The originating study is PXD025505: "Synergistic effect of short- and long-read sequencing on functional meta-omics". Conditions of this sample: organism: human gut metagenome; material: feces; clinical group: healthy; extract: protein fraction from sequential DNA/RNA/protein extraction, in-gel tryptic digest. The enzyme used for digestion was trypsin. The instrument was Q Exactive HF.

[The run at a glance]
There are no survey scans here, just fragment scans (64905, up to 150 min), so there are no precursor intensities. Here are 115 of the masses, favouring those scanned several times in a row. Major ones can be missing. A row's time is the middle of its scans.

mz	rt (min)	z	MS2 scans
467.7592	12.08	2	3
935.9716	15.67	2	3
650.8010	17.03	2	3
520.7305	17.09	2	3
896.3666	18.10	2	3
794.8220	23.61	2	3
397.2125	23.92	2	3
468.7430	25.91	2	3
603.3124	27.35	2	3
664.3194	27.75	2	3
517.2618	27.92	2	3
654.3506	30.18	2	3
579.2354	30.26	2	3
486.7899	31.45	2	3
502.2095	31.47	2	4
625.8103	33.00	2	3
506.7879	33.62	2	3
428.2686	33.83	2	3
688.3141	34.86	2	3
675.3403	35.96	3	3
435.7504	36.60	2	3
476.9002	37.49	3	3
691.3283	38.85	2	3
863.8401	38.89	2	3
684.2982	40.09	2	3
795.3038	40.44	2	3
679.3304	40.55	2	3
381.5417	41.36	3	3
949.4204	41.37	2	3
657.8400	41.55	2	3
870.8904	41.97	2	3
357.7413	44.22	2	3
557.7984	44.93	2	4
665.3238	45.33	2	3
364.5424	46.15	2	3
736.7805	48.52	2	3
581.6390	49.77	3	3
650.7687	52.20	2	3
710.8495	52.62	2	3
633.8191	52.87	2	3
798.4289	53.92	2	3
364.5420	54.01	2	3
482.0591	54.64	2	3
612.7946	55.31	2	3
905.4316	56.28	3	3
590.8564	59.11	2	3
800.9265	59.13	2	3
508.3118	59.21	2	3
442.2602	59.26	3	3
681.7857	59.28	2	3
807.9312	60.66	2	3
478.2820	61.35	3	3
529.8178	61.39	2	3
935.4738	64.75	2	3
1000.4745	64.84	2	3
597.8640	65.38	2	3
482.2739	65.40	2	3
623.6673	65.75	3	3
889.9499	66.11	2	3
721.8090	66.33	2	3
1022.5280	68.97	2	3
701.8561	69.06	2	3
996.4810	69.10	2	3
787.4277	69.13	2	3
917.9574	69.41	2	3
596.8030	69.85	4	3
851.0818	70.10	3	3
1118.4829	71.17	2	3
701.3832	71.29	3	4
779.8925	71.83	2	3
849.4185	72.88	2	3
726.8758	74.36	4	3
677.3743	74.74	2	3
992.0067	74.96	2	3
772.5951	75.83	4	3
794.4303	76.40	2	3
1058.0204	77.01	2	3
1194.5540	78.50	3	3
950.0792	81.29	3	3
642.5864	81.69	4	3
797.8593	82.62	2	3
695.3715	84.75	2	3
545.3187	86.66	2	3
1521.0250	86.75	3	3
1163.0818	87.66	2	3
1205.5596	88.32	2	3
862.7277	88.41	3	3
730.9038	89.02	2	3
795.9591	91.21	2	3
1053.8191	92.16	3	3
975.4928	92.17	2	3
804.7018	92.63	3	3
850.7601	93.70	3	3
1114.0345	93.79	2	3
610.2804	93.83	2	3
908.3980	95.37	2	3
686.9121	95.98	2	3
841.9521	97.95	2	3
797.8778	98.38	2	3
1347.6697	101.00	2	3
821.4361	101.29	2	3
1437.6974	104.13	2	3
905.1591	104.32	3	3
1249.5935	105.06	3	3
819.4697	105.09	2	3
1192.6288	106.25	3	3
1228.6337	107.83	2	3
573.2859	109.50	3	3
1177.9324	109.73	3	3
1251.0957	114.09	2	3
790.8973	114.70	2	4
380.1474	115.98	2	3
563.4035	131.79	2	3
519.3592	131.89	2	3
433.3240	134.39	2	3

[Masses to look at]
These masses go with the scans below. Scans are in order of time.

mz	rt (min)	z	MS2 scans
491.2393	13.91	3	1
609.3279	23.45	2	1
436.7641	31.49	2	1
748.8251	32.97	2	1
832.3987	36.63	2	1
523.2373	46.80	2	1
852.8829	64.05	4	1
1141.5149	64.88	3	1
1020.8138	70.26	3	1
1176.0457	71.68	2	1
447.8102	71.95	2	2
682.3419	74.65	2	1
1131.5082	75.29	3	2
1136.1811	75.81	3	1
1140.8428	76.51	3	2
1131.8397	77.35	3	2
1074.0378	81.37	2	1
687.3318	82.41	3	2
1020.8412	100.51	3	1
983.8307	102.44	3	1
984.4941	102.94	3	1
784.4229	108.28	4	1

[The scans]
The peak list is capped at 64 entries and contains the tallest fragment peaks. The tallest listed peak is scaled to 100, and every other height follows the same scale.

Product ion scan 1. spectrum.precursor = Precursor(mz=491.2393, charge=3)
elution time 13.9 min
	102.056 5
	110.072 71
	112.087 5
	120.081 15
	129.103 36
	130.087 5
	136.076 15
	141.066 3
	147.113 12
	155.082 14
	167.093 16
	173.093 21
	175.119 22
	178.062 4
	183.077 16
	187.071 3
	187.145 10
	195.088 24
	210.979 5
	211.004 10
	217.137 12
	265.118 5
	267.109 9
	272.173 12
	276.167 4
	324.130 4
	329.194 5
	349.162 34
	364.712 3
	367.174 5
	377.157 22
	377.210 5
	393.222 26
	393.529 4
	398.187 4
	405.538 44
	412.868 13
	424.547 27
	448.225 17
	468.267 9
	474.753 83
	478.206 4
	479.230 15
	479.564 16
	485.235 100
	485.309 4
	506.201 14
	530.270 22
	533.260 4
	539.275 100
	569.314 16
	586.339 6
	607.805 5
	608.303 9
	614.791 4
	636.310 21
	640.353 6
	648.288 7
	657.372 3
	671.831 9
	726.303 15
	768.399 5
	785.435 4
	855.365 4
Proposed peptide: EAGHEYGAATGRPR (prob. 99%)
Interpreted peaks:
- y_1+, 175.119
- y_2+, 272.173
- y_5+, 586.339
- y_6+, 657.372
- y_6++, 329.194
- y_7++, 364.712
- y_8+, 785.435
- y_8++, 393.222
- y_9++, 474.753
- y_10++, 539.275
- y_11++, 607.805
- y_11+++, 405.538
- y_12++, 636.310
- y_12+++, 424.547
- y_13++, 671.831
- y_13+++, 448.225
- y_4-NH3+, 468.267
- y_5-NH3+, 569.314
- y_6-NH3+, 640.353
- y_8-NH3+, 768.399
- y_10-H2O++, 530.270
- b_2-H2O+, 183.077
- b_4-H2O+, 377.157
- b_5-H2O+, 506.201
- a_1+, 102.056
- a_2+, 173.093
- parent-H2O+++, 485.235
- GH-CO internal, 167.093
- GH internal, 195.088
- HE internal, 267.109
- GHE internal, 324.130
- immonium H, 110.072
- immonium R-NH3, 112.087
- immonium Y, 136.076

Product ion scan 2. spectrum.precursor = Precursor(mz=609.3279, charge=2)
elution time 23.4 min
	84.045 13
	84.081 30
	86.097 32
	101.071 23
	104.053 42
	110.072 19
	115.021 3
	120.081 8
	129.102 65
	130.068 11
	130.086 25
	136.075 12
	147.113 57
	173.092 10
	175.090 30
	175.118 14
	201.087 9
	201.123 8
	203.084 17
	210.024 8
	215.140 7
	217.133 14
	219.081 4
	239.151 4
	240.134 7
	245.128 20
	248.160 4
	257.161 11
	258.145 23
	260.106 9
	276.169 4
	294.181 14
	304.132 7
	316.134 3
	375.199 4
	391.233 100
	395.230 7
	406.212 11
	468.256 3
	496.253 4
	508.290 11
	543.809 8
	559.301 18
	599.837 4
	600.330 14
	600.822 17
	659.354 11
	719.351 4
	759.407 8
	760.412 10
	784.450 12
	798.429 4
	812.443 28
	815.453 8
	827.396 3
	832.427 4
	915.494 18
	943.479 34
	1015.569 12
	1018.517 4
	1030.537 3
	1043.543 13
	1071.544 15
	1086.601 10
Proposed peptide: MATVRPGVMQK (prob. 99%)
Interpreted peaks:
- y_1+, 147.113
- y_3+, 406.212
- y_6+, 659.354
- y_7+, 815.453
- y_9+, 1015.569
- y_9++, 508.290
- y_10+, 1086.601
- y_10++, 543.809
- b_2+, 203.084
- b_3+, 304.132
- b_5+, 559.301
- b_8+, 812.443
- b_9+, 943.479
- b_10+, 1071.544
- y_1-H2O+, 129.102
- y_1-NH3+, 130.086
- y_2-H2O+, 257.161
- y_2-NH3+, 258.145
- y_7-NH3+, 798.429
- a_2+, 175.090
- a_8+, 784.450
- a_9+, 915.494
- a_10+, 1043.543
- AT internal, 173.092
- TV internal, 201.123
- MQ internal, 260.106
- immonium Q-NH3, 84.045
- immonium K-NH3, 84.081
- immonium Q, 101.071
- immonium M, 104.053

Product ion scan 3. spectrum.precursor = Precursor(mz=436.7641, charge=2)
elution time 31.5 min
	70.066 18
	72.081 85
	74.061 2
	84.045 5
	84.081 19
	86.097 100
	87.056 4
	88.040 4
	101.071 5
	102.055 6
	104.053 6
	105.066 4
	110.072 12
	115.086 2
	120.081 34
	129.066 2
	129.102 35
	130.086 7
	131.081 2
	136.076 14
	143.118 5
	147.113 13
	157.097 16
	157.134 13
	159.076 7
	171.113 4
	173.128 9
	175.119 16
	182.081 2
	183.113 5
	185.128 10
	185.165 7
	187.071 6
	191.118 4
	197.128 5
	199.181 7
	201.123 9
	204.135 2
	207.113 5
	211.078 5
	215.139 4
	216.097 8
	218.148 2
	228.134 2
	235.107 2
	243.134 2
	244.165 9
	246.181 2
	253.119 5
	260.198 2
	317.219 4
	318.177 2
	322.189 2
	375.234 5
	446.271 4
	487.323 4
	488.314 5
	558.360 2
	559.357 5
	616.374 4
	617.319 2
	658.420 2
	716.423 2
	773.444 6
Proposed peptide: VGASAGLGLK (prob. 99%)
Interpreted peaks:
- y_1+, 147.113
- y_2+, 260.198
- y_3+, 317.219
- y_5+, 487.323
- y_5++, 244.165
- y_6+, 558.360
- y_8+, 716.423
- y_9+, 773.444
- b_2+, 157.097
- b_3+, 228.134
- y_1-NH3+, 130.086
- a_2+, 129.102
- GA-CO internal, 101.071
- GA internal, 129.066
- AS-CO internal, 131.081
- GL-CO internal, 143.118
- AS internal, 159.076
- GL internal, 171.113
- GAS internal, 216.097
- immonium V, 72.081
- immonium K-NH3, 84.081
- immonium L/I, 86.097

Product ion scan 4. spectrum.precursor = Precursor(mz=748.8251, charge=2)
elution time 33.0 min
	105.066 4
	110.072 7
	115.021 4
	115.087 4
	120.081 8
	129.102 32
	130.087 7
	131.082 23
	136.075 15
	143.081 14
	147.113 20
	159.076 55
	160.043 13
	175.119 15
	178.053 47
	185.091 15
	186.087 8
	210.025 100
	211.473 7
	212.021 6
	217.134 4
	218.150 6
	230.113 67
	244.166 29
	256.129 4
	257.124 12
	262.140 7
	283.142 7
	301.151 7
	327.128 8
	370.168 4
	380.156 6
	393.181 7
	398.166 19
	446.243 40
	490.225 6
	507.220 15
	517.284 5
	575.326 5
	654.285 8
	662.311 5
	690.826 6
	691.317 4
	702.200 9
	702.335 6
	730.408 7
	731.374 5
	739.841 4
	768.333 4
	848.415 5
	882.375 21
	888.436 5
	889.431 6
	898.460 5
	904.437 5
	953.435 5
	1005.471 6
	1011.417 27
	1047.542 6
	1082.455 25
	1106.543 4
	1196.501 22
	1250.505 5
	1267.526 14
Proposed peptide: SAAANAENNFNMDK (prob. 99%)
Interpreted peaks:
- y_1+, 147.113
- y_2+, 262.140
- y_3+, 393.181
- y_4+, 507.220
- y_5+, 654.285
- y_6+, 768.333
- y_7+, 882.375
- y_8+, 1011.417
- y_9+, 1082.455
- y_10+, 1196.501
- y_11+, 1267.526
- b_2+, 159.076
- b_3+, 230.113
- b_4+, 301.151
- y_1-H2O+, 129.102
- y_1-NH3+, 130.087
- y_11-NH3+, 1250.505
- b_4-H2O+, 283.142
- b_5-NH3+, 398.166
- a_2+, 131.082
- AA-CO internal, 115.087
- AA internal, 143.081
- AN internal, 186.087
- AAN internal, 257.124
- immonium F, 120.081

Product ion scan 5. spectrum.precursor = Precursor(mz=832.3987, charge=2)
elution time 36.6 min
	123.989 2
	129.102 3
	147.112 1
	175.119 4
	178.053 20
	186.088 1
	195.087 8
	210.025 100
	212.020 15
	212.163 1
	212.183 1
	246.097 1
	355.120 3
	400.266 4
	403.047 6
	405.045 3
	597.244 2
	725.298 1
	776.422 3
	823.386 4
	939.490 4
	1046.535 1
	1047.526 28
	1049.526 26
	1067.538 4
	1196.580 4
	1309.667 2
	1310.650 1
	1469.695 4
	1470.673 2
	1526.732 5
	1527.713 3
Proposed peptide: HGC[Carbamidomethyl]LEQYSSATGVVR (prob. 99%)
Interpreted peaks:
- y_1+, 175.119
- y_8+, 776.422
- y_9+, 939.490
- y_10+, 1067.538
- y_11+, 1196.580
- y_12+, 1309.667
- y_13+, 1469.695
- y_14+, 1526.732
- b_2+, 195.087
- b_3+, 355.120
- b_5+, 597.244
- b_6+, 725.298
- y_10-H2O+, 1049.526
- parent-H2O++, 823.386

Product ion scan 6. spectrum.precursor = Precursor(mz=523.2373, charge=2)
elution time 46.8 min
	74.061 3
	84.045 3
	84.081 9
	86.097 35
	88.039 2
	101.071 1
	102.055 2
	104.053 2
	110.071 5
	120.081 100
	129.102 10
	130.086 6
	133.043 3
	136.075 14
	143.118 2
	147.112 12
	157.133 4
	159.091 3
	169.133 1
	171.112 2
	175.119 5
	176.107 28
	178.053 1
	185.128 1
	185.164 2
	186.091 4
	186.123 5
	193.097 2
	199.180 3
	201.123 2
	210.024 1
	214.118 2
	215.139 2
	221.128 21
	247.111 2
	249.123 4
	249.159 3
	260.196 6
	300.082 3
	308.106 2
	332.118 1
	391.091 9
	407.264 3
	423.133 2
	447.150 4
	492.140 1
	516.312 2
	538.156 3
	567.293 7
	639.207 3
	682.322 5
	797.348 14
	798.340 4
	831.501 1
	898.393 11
Proposed peptide: FTDDC[Carbamidomethyl]FIK (prob. 99%)
Interpreted peaks:
- y_1+, 147.112
- y_2+, 260.196
- y_3+, 407.264
- y_4+, 567.293
- y_5+, 682.322
- y_6+, 797.348
- y_7+, 898.393
- b_2+, 249.123
- b_5+, 639.207
- y_1-H2O+, 129.102
- y_1-NH3+, 130.086
- a_2+, 221.128
- C[Carbamidomethyl]F internal, 308.106
- DDC[Carbamidomethyl] internal, 391.091
- DC[Carbamidomethyl]F internal, 423.133
- TDDC[Carbamidomethyl] internal, 492.140
- DDC[Carbamidomethyl]F internal, 538.156
- immonium T, 74.061
- immonium K-NH3, 84.081
- immonium L/I, 86.097
- immonium D, 88.039
- immonium F, 120.081
- immonium C(cam), 133.043

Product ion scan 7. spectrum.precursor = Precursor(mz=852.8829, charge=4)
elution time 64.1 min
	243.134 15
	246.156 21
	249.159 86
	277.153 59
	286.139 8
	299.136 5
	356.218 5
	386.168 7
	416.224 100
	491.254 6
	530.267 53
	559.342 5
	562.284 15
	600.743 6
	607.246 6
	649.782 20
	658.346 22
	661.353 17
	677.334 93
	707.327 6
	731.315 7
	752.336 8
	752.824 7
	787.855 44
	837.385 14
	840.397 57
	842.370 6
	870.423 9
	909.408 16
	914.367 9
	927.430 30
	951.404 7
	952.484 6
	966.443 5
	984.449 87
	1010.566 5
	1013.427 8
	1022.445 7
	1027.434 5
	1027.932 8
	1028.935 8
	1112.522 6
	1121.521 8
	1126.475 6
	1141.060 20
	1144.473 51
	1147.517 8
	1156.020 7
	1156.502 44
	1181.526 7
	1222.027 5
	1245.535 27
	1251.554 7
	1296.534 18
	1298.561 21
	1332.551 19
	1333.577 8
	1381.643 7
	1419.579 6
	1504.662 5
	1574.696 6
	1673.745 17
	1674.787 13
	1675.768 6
Proposed peptide: IYVDAVINHM[Oxidation]C[Carbamidomethyl]GNAVSAGTSSTC[Carbamidomethyl]GSYFNPGSR (prob. 99%)
Interpreted peaks:
- y_4+, 416.224
- y_5+, 530.267
- y_6+, 677.334
- y_7+, 840.397
- y_8+, 927.430
- y_9+, 984.449
- y_10+, 1144.473
- y_11+, 1245.535
- y_12+, 1332.551
- y_13+, 1419.579
- b_2+, 277.153
- b_4+, 491.254
- b_5+, 562.284
- b_6+, 661.353
- b_13++, 752.336
- b_14+, 1574.696
- b_14++, 787.855
- b_15+, 1673.745
- b_15++, 837.385
- y_8-H2O+, 909.408
- y_9-H2O+, 966.443
- y_10-H2O+, 1126.475
- a_2+, 249.159
- VDA internal, 286.139

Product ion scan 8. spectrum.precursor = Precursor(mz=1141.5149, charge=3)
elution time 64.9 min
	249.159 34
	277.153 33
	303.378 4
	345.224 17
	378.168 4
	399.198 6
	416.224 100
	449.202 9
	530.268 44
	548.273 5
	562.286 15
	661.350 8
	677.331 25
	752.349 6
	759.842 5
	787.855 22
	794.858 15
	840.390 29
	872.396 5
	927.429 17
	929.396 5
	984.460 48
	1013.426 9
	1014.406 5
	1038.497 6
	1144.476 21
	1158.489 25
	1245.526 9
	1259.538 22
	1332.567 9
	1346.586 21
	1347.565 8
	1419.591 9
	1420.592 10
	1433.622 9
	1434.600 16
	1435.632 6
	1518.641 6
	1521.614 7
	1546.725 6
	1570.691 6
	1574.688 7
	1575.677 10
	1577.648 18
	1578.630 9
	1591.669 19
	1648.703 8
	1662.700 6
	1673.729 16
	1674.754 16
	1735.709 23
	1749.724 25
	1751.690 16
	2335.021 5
Compared with scan 7, the neutral mass is about 14.02 Da heavier. Recurring here: scan 7's b_14+, b_14++, y_4+, y_5+, y_6+, y_7+, y_8+ and y_9+. Moved by the same mass: scan 7's y_10+ to 1158.489, y_11+ to 1259.538, y_12+ to 1346.586, y_13+ to 1433.622.
Proposed peptide: IYVDAVINHM[Oxidation]C[Carbamidomethyl]GNAVSAGTSSTC[Propionamide]GSYFNPGSR (prob. 90%)
Interpreted peaks:
- y_4+, 416.224
- y_5+, 530.268
- y_6+, 677.331
- y_7+, 840.390
- y_8+, 927.429
- y_9+, 984.460
- y_10+, 1158.489
- y_11+, 1259.538
- y_12+, 1346.586
- y_13+, 1433.622
- y_15+, 1591.669
- y_16+, 1662.700
- y_17+, 1749.724
- b_2+, 277.153
- b_5+, 562.286
- b_6+, 661.350
- b_13++, 752.349
- b_14+, 1574.688
- b_14++, 787.855
- y_4-NH3+, 399.198
- b_16-NH3++, 872.396
- a_2+, 249.159
- YVDA internal, 449.202

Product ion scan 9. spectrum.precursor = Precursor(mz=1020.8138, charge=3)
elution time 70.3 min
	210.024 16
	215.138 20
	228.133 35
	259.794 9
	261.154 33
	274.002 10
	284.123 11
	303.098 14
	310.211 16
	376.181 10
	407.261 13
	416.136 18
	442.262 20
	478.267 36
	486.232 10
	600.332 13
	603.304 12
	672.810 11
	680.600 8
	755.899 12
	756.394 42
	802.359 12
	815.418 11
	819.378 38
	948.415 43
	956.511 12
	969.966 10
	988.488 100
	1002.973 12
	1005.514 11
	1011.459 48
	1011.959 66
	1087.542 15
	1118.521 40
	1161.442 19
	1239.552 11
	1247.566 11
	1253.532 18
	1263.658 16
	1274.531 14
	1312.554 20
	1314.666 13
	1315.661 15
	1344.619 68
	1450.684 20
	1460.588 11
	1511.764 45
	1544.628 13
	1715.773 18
Proposed peptide: LTLNLGYSHPVEM[Oxidation]EDPEGLESEVQDNK picked at isotope +1 (prob. 90%)
Interpreted peaks:
- y_2+, 261.154
- y_3+, 376.181
- y_5+, 603.304
- y_7+, 819.378
- y_8+, 948.415
- y_10+, 1118.521
- y_11+, 1247.566
- y_12+, 1344.619
- y_12++, 672.810
- b_2+, 215.138
- b_4+, 442.262
- b_15+, 1715.773
- y_4-H2O+, 486.232
- y_7-NH3+, 802.359
- b_3-H2O+, 310.211
- PEG internal, 284.123

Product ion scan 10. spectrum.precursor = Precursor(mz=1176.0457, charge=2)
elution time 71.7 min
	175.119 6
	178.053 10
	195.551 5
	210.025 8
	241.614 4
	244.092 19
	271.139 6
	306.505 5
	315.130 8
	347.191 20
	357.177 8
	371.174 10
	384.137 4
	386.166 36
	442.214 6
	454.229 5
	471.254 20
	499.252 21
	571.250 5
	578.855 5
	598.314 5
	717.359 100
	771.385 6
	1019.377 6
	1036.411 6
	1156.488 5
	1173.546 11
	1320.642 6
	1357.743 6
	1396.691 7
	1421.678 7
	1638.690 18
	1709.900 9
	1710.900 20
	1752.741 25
Proposed peptide: AAQDIVNGC[Carbamidomethyl]TFDNNLPC[Carbamidomethyl]IAEK picked at isotope +1 (prob. 90%)
Interpreted peaks:
- y_3+, 347.191
- y_6+, 717.359
- y_10+, 1173.546
- y_11+, 1320.642
- y_12+, 1421.678
- y_15+, 1752.741
- b_3+, 271.139
- b_4+, 386.166
- b_5+, 499.252
- b_6+, 598.314
- a_5+, 471.254
- QD internal, 244.092
- AQD internal, 315.130
- QDI internal, 357.177
- LPC[Carbamidomethyl] internal, 371.174
- PC[Carbamidomethyl]IAE internal, 571.250

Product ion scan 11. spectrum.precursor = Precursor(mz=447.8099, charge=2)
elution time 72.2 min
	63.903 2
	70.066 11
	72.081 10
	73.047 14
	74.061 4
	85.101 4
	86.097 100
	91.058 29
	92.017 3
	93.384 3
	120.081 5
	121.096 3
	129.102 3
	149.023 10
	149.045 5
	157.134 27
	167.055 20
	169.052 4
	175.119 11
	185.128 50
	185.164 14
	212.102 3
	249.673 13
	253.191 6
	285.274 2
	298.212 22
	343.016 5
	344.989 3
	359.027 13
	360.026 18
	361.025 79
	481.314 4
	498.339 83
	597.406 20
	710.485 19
Proposed peptide: LALVPILR (prob. 95%)
Interpreted peaks:
- y_1+, 175.119
- y_4+, 498.339
- y_4++, 249.673
- y_5+, 597.406
- y_6+, 710.485
- b_2+, 185.128
- b_3+, 298.212
- y_4-NH3+, 481.314
- a_2+, 157.134
- immonium P, 70.066
- immonium V, 72.081
- immonium L/I, 86.097

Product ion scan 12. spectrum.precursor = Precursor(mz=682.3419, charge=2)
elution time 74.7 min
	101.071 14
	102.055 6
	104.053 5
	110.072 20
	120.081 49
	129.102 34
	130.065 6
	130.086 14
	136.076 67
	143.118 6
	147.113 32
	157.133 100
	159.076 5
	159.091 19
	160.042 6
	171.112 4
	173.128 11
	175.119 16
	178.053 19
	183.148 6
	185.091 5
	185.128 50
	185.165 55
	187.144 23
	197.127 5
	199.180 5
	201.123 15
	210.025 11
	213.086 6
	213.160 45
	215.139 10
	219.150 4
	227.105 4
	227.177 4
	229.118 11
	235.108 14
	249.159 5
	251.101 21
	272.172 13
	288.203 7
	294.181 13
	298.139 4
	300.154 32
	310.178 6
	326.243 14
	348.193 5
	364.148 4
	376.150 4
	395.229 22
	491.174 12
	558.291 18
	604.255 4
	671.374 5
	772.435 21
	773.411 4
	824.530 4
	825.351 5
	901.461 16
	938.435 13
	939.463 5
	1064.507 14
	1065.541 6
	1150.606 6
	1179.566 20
Proposed peptide: ALDYETLYTFK (prob. 99%)
Interpreted peaks:
- y_1+, 147.113
- y_2+, 294.181
- y_3+, 395.229
- y_4+, 558.291
- y_5+, 671.374
- y_7+, 901.461
- y_9+, 1179.566
- b_2+, 185.128
- b_3+, 300.154
- y_1-H2O+, 129.102
- y_1-NH3+, 130.086
- a_2+, 157.133
- TL-CO internal, 187.144
- TL-H2O internal, 197.127
- LD-CO internal, 201.123
- TL internal, 215.139
- LD internal, 229.118
- immonium E, 102.055
- immonium F, 120.081
- immonium Y, 136.076

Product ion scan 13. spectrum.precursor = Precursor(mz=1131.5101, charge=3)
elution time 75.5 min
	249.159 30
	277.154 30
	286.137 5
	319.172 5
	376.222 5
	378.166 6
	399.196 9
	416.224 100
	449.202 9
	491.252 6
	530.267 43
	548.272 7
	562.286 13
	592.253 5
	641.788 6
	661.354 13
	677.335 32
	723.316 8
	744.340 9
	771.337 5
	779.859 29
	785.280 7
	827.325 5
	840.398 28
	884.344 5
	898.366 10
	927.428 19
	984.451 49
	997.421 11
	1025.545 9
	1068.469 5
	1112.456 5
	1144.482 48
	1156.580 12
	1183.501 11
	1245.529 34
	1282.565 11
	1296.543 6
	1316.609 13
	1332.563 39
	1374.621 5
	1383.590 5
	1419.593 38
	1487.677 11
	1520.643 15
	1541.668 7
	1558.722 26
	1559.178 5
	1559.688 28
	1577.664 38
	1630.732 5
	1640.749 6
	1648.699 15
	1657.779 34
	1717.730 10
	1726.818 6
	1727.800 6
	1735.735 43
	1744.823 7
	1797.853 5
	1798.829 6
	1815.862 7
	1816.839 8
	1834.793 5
Against scan 7, this peptide measures about 15.99 Da lighter. The peaks in common include scan 7's y_6+, y_7+, y_8+, y_9+, y_10+, y_11+, y_12+ and y_13+. Moved by the same mass, divided by the ion's charge: scan 7's b_13++ to 744.340, b_14+ to 1558.722, b_14++ to 779.859, b_15+ to 1657.779.
Proposed peptide: IYVDAVINHMC[Carbamidomethyl]GNAVSAGTSSTC[Carbamidomethyl]GSYFNPGSR (prob. 99%)
Interpreted peaks:
- y_3+, 319.172
- y_4+, 416.224
- y_5+, 530.267
- y_6+, 677.335
- y_7+, 840.398
- y_8+, 927.428
- y_9+, 984.451
- y_10+, 1144.482
- y_11+, 1245.529
- y_12+, 1332.563
- y_13+, 1419.593
- y_14+, 1520.643
- y_15+, 1577.664
- y_16+, 1648.699
- y_17+, 1735.735
- y_18+, 1834.793
- b_2+, 277.154
- b_3+, 376.222
- b_4+, 491.252
- b_5+, 562.286
- b_6+, 661.354
- b_9+, 1025.545
- b_10+, 1156.580
- b_11+, 1316.609
- b_13+, 1487.677
- b_13++, 744.340
- b_14+, 1558.722
- b_14++, 779.859
- b_15+, 1657.779
- b_16+, 1744.823
- b_17+, 1815.862
- y_4-NH3+, 399.196
- y_17-H2O+, 1717.730
- b_15-NH3+, 1640.749
- b_16-NH3+, 1727.800
- b_17-H2O+, 1797.853
- b_17-NH3+, 1798.829
- a_2+, 249.159
- VDA internal, 286.137
- YVD internal, 378.166
- YVDA internal, 449.202

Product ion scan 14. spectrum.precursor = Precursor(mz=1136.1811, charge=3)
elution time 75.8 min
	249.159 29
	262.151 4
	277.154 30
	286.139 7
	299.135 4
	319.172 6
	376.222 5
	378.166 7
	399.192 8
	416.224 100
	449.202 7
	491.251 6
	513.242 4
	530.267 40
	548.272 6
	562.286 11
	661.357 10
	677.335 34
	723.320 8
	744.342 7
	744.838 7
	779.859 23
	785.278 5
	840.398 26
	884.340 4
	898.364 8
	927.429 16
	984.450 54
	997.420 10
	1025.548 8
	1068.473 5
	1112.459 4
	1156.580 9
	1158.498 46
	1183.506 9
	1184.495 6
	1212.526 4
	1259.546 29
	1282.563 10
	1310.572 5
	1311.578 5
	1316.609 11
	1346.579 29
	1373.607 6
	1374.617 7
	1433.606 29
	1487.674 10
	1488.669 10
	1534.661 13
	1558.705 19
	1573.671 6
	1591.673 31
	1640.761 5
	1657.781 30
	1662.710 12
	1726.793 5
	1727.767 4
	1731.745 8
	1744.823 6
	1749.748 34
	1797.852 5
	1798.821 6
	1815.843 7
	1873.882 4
Compared with scan 13, this peptide measures about 14.01 Da heavier. Shared peaks include that scan's b_17+, y_3+, y_4+, y_5+, y_6+, y_7+, y_8+ and y_9+. Moved by the same mass: that scan's y_10+ to 1158.498, y_11+ to 1259.546, y_12+ to 1346.579, y_13+ to 1433.606, y_14+ to 1534.661.
Proposed peptide: IYVDAVINHMC[Carbamidomethyl]GNAVSAGTSSTC[Propionamide]GSYFNPGSR (prob. 90%)
Interpreted peaks:
- y_2+, 262.151
- y_3+, 319.172
- y_4+, 416.224
- y_5+, 530.267
- y_6+, 677.335
- y_7+, 840.398
- y_8+, 927.429
- y_9+, 984.450
- y_10+, 1158.498
- y_11+, 1259.546
- y_12+, 1346.579
- y_13+, 1433.606
- y_14+, 1534.661
- y_15+, 1591.673
- y_16+, 1662.710
- y_17+, 1749.748
- b_2+, 277.154
- b_3+, 376.222
- b_4+, 491.251
- b_5+, 562.286
- b_6+, 661.357
- b_9+, 1025.548
- b_10+, 1156.580
- b_11+, 1316.609
- b_13+, 1487.674
- b_13++, 744.342
- b_14+, 1558.705
- b_14++, 779.859
- b_15+, 1657.781
- b_16+, 1744.823
- b_17+, 1815.843
- y_5-NH3+, 513.242
- y_15-H2O+, 1573.671
- y_17-H2O+, 1731.745
- b_15-NH3+, 1640.761
- b_16-H2O+, 1726.793
- b_17-H2O+, 1797.852
- b_17-NH3+, 1798.821
- a_2+, 249.159
- VDA internal, 286.139
- YVD internal, 378.166
- YVDA internal, 449.202
- b_13++ 13C, 744.838
- b_13+ 13C, 1488.669

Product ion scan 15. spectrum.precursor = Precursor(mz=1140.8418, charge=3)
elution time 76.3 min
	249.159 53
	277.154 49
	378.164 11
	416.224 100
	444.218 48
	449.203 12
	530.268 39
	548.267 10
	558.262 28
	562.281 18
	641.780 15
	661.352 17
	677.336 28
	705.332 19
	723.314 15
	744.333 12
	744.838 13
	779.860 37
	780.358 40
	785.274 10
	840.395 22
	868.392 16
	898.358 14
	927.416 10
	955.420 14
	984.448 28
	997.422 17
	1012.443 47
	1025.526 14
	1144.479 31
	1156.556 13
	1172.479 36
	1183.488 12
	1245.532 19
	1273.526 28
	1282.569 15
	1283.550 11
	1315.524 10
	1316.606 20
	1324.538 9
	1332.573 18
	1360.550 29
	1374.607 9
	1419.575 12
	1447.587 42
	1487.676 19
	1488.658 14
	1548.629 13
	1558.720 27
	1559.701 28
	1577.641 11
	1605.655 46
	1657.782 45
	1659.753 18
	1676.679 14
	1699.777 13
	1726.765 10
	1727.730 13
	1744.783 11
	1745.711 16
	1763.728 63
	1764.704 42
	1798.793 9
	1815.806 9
Proposed peptide: IYVDAVINHMC[Carbamidomethyl]GNAVSAGTSSTC[Carbamidomethyl]GS[Formyl]YFNPGSR (prob. 45%) / IYVDAVINHMC[Carbamidomethyl]GNAVSAGTSSTC[Carbamidomethyl]GSYFNPGS[Formyl]R (prob. 35%)
Interpreted peaks, assuming the first:
- y_4+, 416.224
- y_5+, 530.268
- y_6+, 677.336
- y_7+, 840.395
- y_8+, 955.420
- y_9+, 1012.443
- y_10+, 1172.479
- y_11+, 1273.526
- y_12+, 1360.550
- y_13+, 1447.587
- y_14+, 1548.629
- y_15+, 1605.655
- y_16+, 1676.679
- y_17+, 1763.728
- b_2+, 277.154
- b_5+, 562.281
- b_6+, 661.352
- b_9+, 1025.526
- b_11+, 1316.606
- b_13+, 1487.676
- b_13++, 744.333
- b_14+, 1558.720
- b_14++, 779.860
- b_15+, 1657.782
- b_16+, 1744.783
- y_17-H2O+, 1745.711
- y_25-NH3++, 1315.524
- b_17-NH3+, 1798.793
- a_2+, 249.159
- YVD internal, 378.164
- YVDA internal, 449.203
- b_13++ 13C, 744.838
- b_14++ 13C, 780.358

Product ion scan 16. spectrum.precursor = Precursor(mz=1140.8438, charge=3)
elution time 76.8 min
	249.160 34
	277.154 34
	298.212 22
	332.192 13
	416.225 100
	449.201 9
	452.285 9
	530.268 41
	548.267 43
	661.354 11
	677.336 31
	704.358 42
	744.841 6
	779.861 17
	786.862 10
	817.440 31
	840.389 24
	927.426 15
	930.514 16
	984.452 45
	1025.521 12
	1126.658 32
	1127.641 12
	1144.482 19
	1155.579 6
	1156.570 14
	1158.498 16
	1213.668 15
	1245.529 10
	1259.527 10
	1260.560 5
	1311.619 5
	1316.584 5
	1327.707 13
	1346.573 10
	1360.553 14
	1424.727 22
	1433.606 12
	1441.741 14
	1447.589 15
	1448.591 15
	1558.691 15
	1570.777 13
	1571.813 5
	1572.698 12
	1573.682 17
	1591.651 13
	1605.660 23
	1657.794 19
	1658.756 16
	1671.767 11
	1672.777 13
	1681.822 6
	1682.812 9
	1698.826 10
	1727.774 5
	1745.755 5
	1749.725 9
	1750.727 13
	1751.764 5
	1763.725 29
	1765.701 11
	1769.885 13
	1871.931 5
Against scan 13, the neutral mass is about 28.00 Da heavier. The peaks in common include scan 13's b_15+, y_4+, y_5+, y_6+, y_8+, y_9+, y_10+ and y_11+. Moved by the same mass: scan 13's y_12+ to 1360.553, y_13+ to 1447.589, y_15+ to 1605.660, y_17+ to 1763.725.
Proposed peptide: IYVDAVINHMC[Carbamidomethyl]GNAVSAGTSS[Formyl]TC[Carbamidomethyl]GSYFNPGSR (prob. 85%)
Interpreted peaks:
- y_4+, 416.225
- y_5+, 530.268
- y_6+, 677.336
- y_8+, 927.426
- y_9+, 984.452
- y_10+, 1144.482
- y_11+, 1245.529
- y_12+, 1360.553
- y_13+, 1447.589
- y_15+, 1605.660
- y_17+, 1763.725
- b_2+, 277.154
- b_6+, 661.354
- b_10+, 1156.570
- b_14++, 779.861
- b_15+, 1657.794
- b_16-NH3+, 1727.774
- a_2+, 249.160
- YVDA internal, 449.201
- y_13+ 13C, 1448.591

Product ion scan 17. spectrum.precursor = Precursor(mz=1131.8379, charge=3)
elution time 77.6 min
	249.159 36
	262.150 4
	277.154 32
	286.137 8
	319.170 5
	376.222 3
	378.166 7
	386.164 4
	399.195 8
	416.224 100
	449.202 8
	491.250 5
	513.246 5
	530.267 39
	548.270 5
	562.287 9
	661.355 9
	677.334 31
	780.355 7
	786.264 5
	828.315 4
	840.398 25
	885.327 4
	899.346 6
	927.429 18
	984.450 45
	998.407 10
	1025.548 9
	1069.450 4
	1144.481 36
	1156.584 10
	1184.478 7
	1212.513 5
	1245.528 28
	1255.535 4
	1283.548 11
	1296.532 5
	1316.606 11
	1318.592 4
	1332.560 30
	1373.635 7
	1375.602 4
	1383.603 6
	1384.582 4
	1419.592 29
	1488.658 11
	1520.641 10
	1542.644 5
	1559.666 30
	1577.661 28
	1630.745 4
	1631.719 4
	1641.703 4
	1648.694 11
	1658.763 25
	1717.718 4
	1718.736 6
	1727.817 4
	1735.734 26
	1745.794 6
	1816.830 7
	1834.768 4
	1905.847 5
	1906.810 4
Compared with scan 13, the neutral mass is about 0.98 Da heavier. Recurring here: that scan's y_10+, y_11+, y_12+, y_13+, y_14+, y_15+, y_16+ and y_17+. Shifted by that mass, divided by the ion's charge: that scan's b_13+ to 1488.658, b_14++ to 780.355, b_15+ to 1658.763, b_16+ to 1745.794, b_17+ to 1816.830.
Proposed peptide: IYVDAVINHMC[Carbamidomethyl]GN[Deamidated]AVSAGTSSTC[Carbamidomethyl]GSYFNPGSR (prob. 98%)
Interpreted peaks:
- y_2+, 262.150
- y_3+, 319.170
- y_4+, 416.224
- y_5+, 530.267
- y_6+, 677.334
- y_7+, 840.398
- y_8+, 927.429
- y_9+, 984.450
- y_10+, 1144.481
- y_11+, 1245.528
- y_12+, 1332.560
- y_13+, 1419.592
- y_14+, 1520.641
- y_15+, 1577.661
- y_16+, 1648.694
- y_17+, 1735.734
- y_19+, 1905.847
- b_2+, 277.154
- b_3+, 376.222
- b_4+, 491.250
- b_5+, 562.287
- b_6+, 661.355
- b_9+, 1025.548
- b_10+, 1156.584
- b_11+, 1316.606
- b_12+, 1373.635
- b_13+, 1488.658
- b_14++, 780.355
- b_15+, 1658.763
- b_16+, 1745.794
- b_17+, 1816.830
- y_4-NH3+, 399.195
- y_5-NH3+, 513.246
- y_17-H2O+, 1717.718
- a_2+, 249.159
- VDA internal, 286.137
- YVD internal, 378.166
- YVDA internal, 449.202
- y_17-H2O+ 13C, 1718.736

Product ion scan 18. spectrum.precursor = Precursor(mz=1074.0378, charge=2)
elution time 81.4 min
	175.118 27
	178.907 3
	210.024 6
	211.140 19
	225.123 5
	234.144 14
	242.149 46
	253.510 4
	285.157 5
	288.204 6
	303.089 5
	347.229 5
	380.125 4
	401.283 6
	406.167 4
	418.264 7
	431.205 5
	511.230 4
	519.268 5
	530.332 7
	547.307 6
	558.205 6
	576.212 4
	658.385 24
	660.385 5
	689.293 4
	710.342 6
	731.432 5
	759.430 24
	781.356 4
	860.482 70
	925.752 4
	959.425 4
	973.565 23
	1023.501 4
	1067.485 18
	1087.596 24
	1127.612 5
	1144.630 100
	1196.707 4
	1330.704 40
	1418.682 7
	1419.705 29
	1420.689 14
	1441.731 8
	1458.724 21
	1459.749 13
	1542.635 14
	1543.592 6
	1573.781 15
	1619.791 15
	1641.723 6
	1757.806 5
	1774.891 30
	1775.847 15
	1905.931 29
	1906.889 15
Proposed peptide: LQMGGSDQWGNITTGAELIR (prob. 90%)
Interpreted peaks:
- y_1+, 175.118
- y_2+, 288.204
- y_3+, 401.283
- y_4+, 530.332
- y_6+, 658.385
- y_7+, 759.430
- y_8+, 860.482
- y_9+, 973.565
- y_10+, 1087.596
- y_11+, 1144.630
- y_12+, 1330.704
- y_14+, 1573.781
- y_17+, 1774.891
- y_18+, 1905.931
- b_2+, 242.149
- b_7+, 689.293
- y_11-NH3+, 1127.612
- y_13-NH3+, 1441.731
- b_2-NH3+, 225.123
- GNI internal, 285.157

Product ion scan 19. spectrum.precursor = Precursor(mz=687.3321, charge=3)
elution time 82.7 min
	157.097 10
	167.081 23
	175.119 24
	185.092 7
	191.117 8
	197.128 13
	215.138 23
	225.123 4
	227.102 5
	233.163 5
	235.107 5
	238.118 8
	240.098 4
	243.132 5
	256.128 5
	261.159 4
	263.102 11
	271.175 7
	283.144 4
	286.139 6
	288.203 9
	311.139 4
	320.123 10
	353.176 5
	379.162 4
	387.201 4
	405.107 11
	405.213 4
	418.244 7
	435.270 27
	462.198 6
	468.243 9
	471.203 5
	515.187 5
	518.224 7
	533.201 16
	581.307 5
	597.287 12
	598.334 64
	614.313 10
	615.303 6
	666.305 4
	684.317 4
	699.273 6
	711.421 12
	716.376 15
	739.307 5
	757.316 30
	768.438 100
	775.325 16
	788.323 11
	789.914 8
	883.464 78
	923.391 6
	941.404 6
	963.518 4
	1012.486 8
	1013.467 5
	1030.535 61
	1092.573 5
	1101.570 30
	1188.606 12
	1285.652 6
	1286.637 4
Proposed peptide: EIKDEC[Carbamidomethyl]PSAFDGLYFLR (prob. 99%)
Interpreted peaks:
- y_1+, 175.119
- y_2+, 288.203
- y_3+, 435.270
- y_4+, 598.334
- y_5+, 711.421
- y_6+, 768.438
- y_7+, 883.464
- y_8+, 1030.535
- y_9+, 1101.570
- y_10+, 1188.606
- y_11+, 1285.652
- b_2+, 243.132
- b_5+, 615.303
- b_6+, 775.325
- y_2-NH3+, 271.175
- y_3-NH3+, 418.244
- y_4-NH3+, 581.307
- b_2-H2O+, 225.123
- b_4-H2O+, 468.243
- b_5-H2O+, 597.287
- b_6-H2O+, 757.316
- b_6-H2O++, 379.162
- b_8-H2O+, 941.404
- b_8-H2O++, 471.203
- a_2+, 215.138
- PS-CO internal, 157.097
- PS-H2O internal, 167.081
- PS internal, 185.092
- FL-CO internal, 233.163
- FD-CO internal, 235.107
- PSA-H2O internal, 238.118
- PSA internal, 256.128
- FL internal, 261.159
- FD internal, 263.102
- YF-CO internal, 283.144
- DGL internal, 286.139
- YF internal, 311.139
- FDG internal, 320.123
- DEC[Carbamidomethyl] internal, 405.107
- PSAFD internal, 518.224
- KDEC[Carbamidomethyl] internal, 533.201

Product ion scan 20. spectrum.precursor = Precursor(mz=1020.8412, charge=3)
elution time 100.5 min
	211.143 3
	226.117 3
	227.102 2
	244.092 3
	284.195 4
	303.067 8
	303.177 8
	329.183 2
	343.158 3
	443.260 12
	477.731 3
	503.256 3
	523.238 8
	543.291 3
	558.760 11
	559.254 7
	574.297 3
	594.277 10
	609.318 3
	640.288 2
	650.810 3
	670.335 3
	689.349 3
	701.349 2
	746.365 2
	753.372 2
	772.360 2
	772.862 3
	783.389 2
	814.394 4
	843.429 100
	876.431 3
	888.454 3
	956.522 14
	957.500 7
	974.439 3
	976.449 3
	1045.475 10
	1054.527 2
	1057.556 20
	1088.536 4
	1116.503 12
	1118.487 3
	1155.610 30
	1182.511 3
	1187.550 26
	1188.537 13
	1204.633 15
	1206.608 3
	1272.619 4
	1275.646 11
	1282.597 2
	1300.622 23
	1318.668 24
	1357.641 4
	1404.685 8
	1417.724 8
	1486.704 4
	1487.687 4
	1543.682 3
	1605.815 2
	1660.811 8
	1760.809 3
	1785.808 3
Proposed peptide: RGLTDAAEC[Carbamidomethyl]AAAIGEGLEAFTIPGSVAEQR (prob. 99%)
Interpreted peaks:
- y_2+, 303.177
- y_4+, 503.256
- y_6+, 689.349
- y_7+, 746.365
- y_8+, 843.429
- y_9+, 956.522
- y_10+, 1057.556
- y_11+, 1204.633
- y_12+, 1275.646
- y_13+, 1404.685
- b_5+, 543.291
- b_8+, 814.394
- b_9+, 974.439
- b_10+, 1045.475
- b_10++, 523.238
- b_11+, 1116.503
- b_11++, 558.760
- b_12+, 1187.550
- b_12++, 594.277
- b_13+, 1300.622
- b_13++, 650.810
- b_14+, 1357.641
- b_15+, 1486.704
- b_16++, 772.360
- b_18+, 1785.808
- b_13-H2O+, 1282.597
- b_14-H2O++, 670.335
- IP internal, 211.143
- GEG internal, 244.092
- b_16++ 13C, 772.862

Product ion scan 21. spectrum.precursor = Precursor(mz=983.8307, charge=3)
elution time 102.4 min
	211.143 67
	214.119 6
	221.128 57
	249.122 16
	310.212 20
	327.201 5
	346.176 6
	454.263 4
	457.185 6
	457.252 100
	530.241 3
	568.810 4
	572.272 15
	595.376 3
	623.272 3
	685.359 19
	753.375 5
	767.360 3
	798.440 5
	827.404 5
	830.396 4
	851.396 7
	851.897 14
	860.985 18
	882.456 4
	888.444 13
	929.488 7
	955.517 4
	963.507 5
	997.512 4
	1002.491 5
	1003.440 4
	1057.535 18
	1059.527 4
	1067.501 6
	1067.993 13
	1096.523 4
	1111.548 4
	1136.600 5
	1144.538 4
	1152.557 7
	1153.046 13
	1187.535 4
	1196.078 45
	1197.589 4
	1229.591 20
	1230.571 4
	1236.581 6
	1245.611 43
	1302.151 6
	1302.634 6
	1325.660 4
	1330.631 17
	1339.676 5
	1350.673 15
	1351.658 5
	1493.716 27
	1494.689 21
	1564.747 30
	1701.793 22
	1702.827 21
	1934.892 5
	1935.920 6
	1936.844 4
Proposed peptide: TFPIVSGIMTTVHAYTGDQMILDGPQR picked at isotope +1 (prob. 99%)
Interpreted peaks:
- y_4+, 457.252
- y_5+, 572.272
- y_6+, 685.359
- y_7+, 798.440
- y_8+, 929.488
- y_9+, 1057.535
- y_11+, 1229.591
- y_12+, 1330.631
- y_13+, 1493.716
- y_14+, 1564.747
- y_15+, 1701.793
- y_15++, 851.396
- y_19++, 1067.501
- y_21++, 1152.557
- y_22++, 1196.078
- y_23++, 1245.611
- y_24++, 1302.151
- y_25++, 1350.673
- b_2+, 249.122
- b_3+, 346.176
- y_23-H2O++, 1236.581
- a_2+, 221.128
- PI internal, 211.143
- PIV internal, 310.212
- PIVSG internal, 454.263
- y_15++ 13C, 851.897

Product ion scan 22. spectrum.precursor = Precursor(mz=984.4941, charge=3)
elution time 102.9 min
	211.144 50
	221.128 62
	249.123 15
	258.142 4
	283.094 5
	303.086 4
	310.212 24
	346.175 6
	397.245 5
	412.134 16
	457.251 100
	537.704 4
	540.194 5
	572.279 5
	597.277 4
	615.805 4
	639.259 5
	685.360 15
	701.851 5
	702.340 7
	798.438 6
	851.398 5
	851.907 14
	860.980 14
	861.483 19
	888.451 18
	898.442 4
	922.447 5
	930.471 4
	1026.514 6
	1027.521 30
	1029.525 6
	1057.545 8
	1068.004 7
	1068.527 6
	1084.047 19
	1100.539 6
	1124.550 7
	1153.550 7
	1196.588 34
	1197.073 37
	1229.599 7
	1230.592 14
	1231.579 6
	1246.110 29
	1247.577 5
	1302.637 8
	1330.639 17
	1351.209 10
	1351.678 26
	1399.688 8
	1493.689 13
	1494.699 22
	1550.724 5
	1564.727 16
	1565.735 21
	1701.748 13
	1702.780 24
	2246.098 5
Proposed peptide: TFPIVSGIMTTVHAYTGDQMILDGPQR picked at isotope +3 (prob. 75%) / TFPIVSGIMTTVHAYTGDQ[Deamidated]MILDGPQR picked at isotope +2 (prob. 15%)
Interpreted peaks, assuming the first:
- y_4+, 457.251
- y_5+, 572.279
- y_6+, 685.360
- y_7+, 798.438
- y_9+, 1057.545
- y_11+, 1229.599
- y_12+, 1330.639
- y_13+, 1493.689
- y_14+, 1564.727
- y_15++, 851.398
- b_2+, 249.123
- b_3+, 346.175
- b_10-H2O+, 1029.525
- b_21-H2O+, 2246.098
- a_2+, 221.128
- SGI internal, 258.142
- PIV internal, 310.212
- PIVS internal, 397.245
- y_15++ 13C, 851.907
- y_13+ 13C, 1494.699
- y_14+ 13C, 1565.735

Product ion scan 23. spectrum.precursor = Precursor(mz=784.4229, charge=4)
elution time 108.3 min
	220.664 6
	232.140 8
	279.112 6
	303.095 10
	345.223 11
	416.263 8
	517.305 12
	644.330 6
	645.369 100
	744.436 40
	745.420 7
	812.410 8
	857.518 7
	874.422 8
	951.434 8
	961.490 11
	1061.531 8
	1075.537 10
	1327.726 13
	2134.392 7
Proposed peptide: TEPYAQALVSVINEYKPEIMLVGATAIGR picked at isotope +1 (prob. 85%)
Interpreted peaks:
- y_2+, 232.140
- y_3+, 345.223
- y_4+, 416.263
- y_5+, 517.305
- y_7+, 645.369
- y_8+, 744.436
- y_9+, 857.518
- y_13+, 1327.726
- b_8+, 874.422

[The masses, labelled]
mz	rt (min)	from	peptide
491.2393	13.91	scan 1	EAGHEYGAATGRPR
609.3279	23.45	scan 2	MATVRPGVMQK
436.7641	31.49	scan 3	VGASAGLGLK
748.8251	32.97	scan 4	SAAANAENNFNMDK
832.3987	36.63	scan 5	HGC[Carbamidomethyl]LEQYSSATGVVR
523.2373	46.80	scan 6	FTDDC[Carbamidomethyl]FIK
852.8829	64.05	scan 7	IYVDAVINHM[Oxidation]C[Carbamidomethyl]GNAVSAGTSSTC[Carbamidomethyl]GSYFNPGSR
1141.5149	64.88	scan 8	IYVDAVINHM[Oxidation]C[Carbamidomethyl]GNAVSAGTSSTC[Propionamide]GSYFNPGSR
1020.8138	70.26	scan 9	LTLNLGYSHPVEM[Oxidation]EDPEGLESEVQDNK picked at isotope +1
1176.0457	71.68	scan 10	AAQDIVNGC[Carbamidomethyl]TFDNNLPC[Carbamidomethyl]IAEK picked at isotope +1
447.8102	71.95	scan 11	LALVPILR
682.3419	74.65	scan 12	ALDYETLYTFK
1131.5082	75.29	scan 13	IYVDAVINHMC[Carbamidomethyl]GNAVSAGTSSTC[Carbamidomethyl]GSYFNPGSR
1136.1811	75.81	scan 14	IYVDAVINHMC[Carbamidomethyl]GNAVSAGTSSTC[Propionamide]GSYFNPGSR
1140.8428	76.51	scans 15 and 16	IYVDAVINHMC[Carbamidomethyl]GNAVSAGTSS[Formyl]TC[Carbamidomethyl]GSYFNPGSR
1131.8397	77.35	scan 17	IYVDAVINHMC[Carbamidomethyl]GN[Deamidated]AVSAGTSSTC[Carbamidomethyl]GSYFNPGSR
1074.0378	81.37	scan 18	LQMGGSDQWGNITTGAELIR
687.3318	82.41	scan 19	EIKDEC[Carbamidomethyl]PSAFDGLYFLR
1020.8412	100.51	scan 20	RGLTDAAEC[Carbamidomethyl]AAAIGEGLEAFTIPGSVAEQR
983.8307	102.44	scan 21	TFPIVSGIMTTVHAYTGDQMILDGPQR picked at isotope +1
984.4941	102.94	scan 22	TFPIVSGIMTTVHAYTGDQMILDGPQR picked at isotope +3 (uncertain)
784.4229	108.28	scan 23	TEPYAQALVSVINEYKPEIMLVGATAIGR picked at isotope +1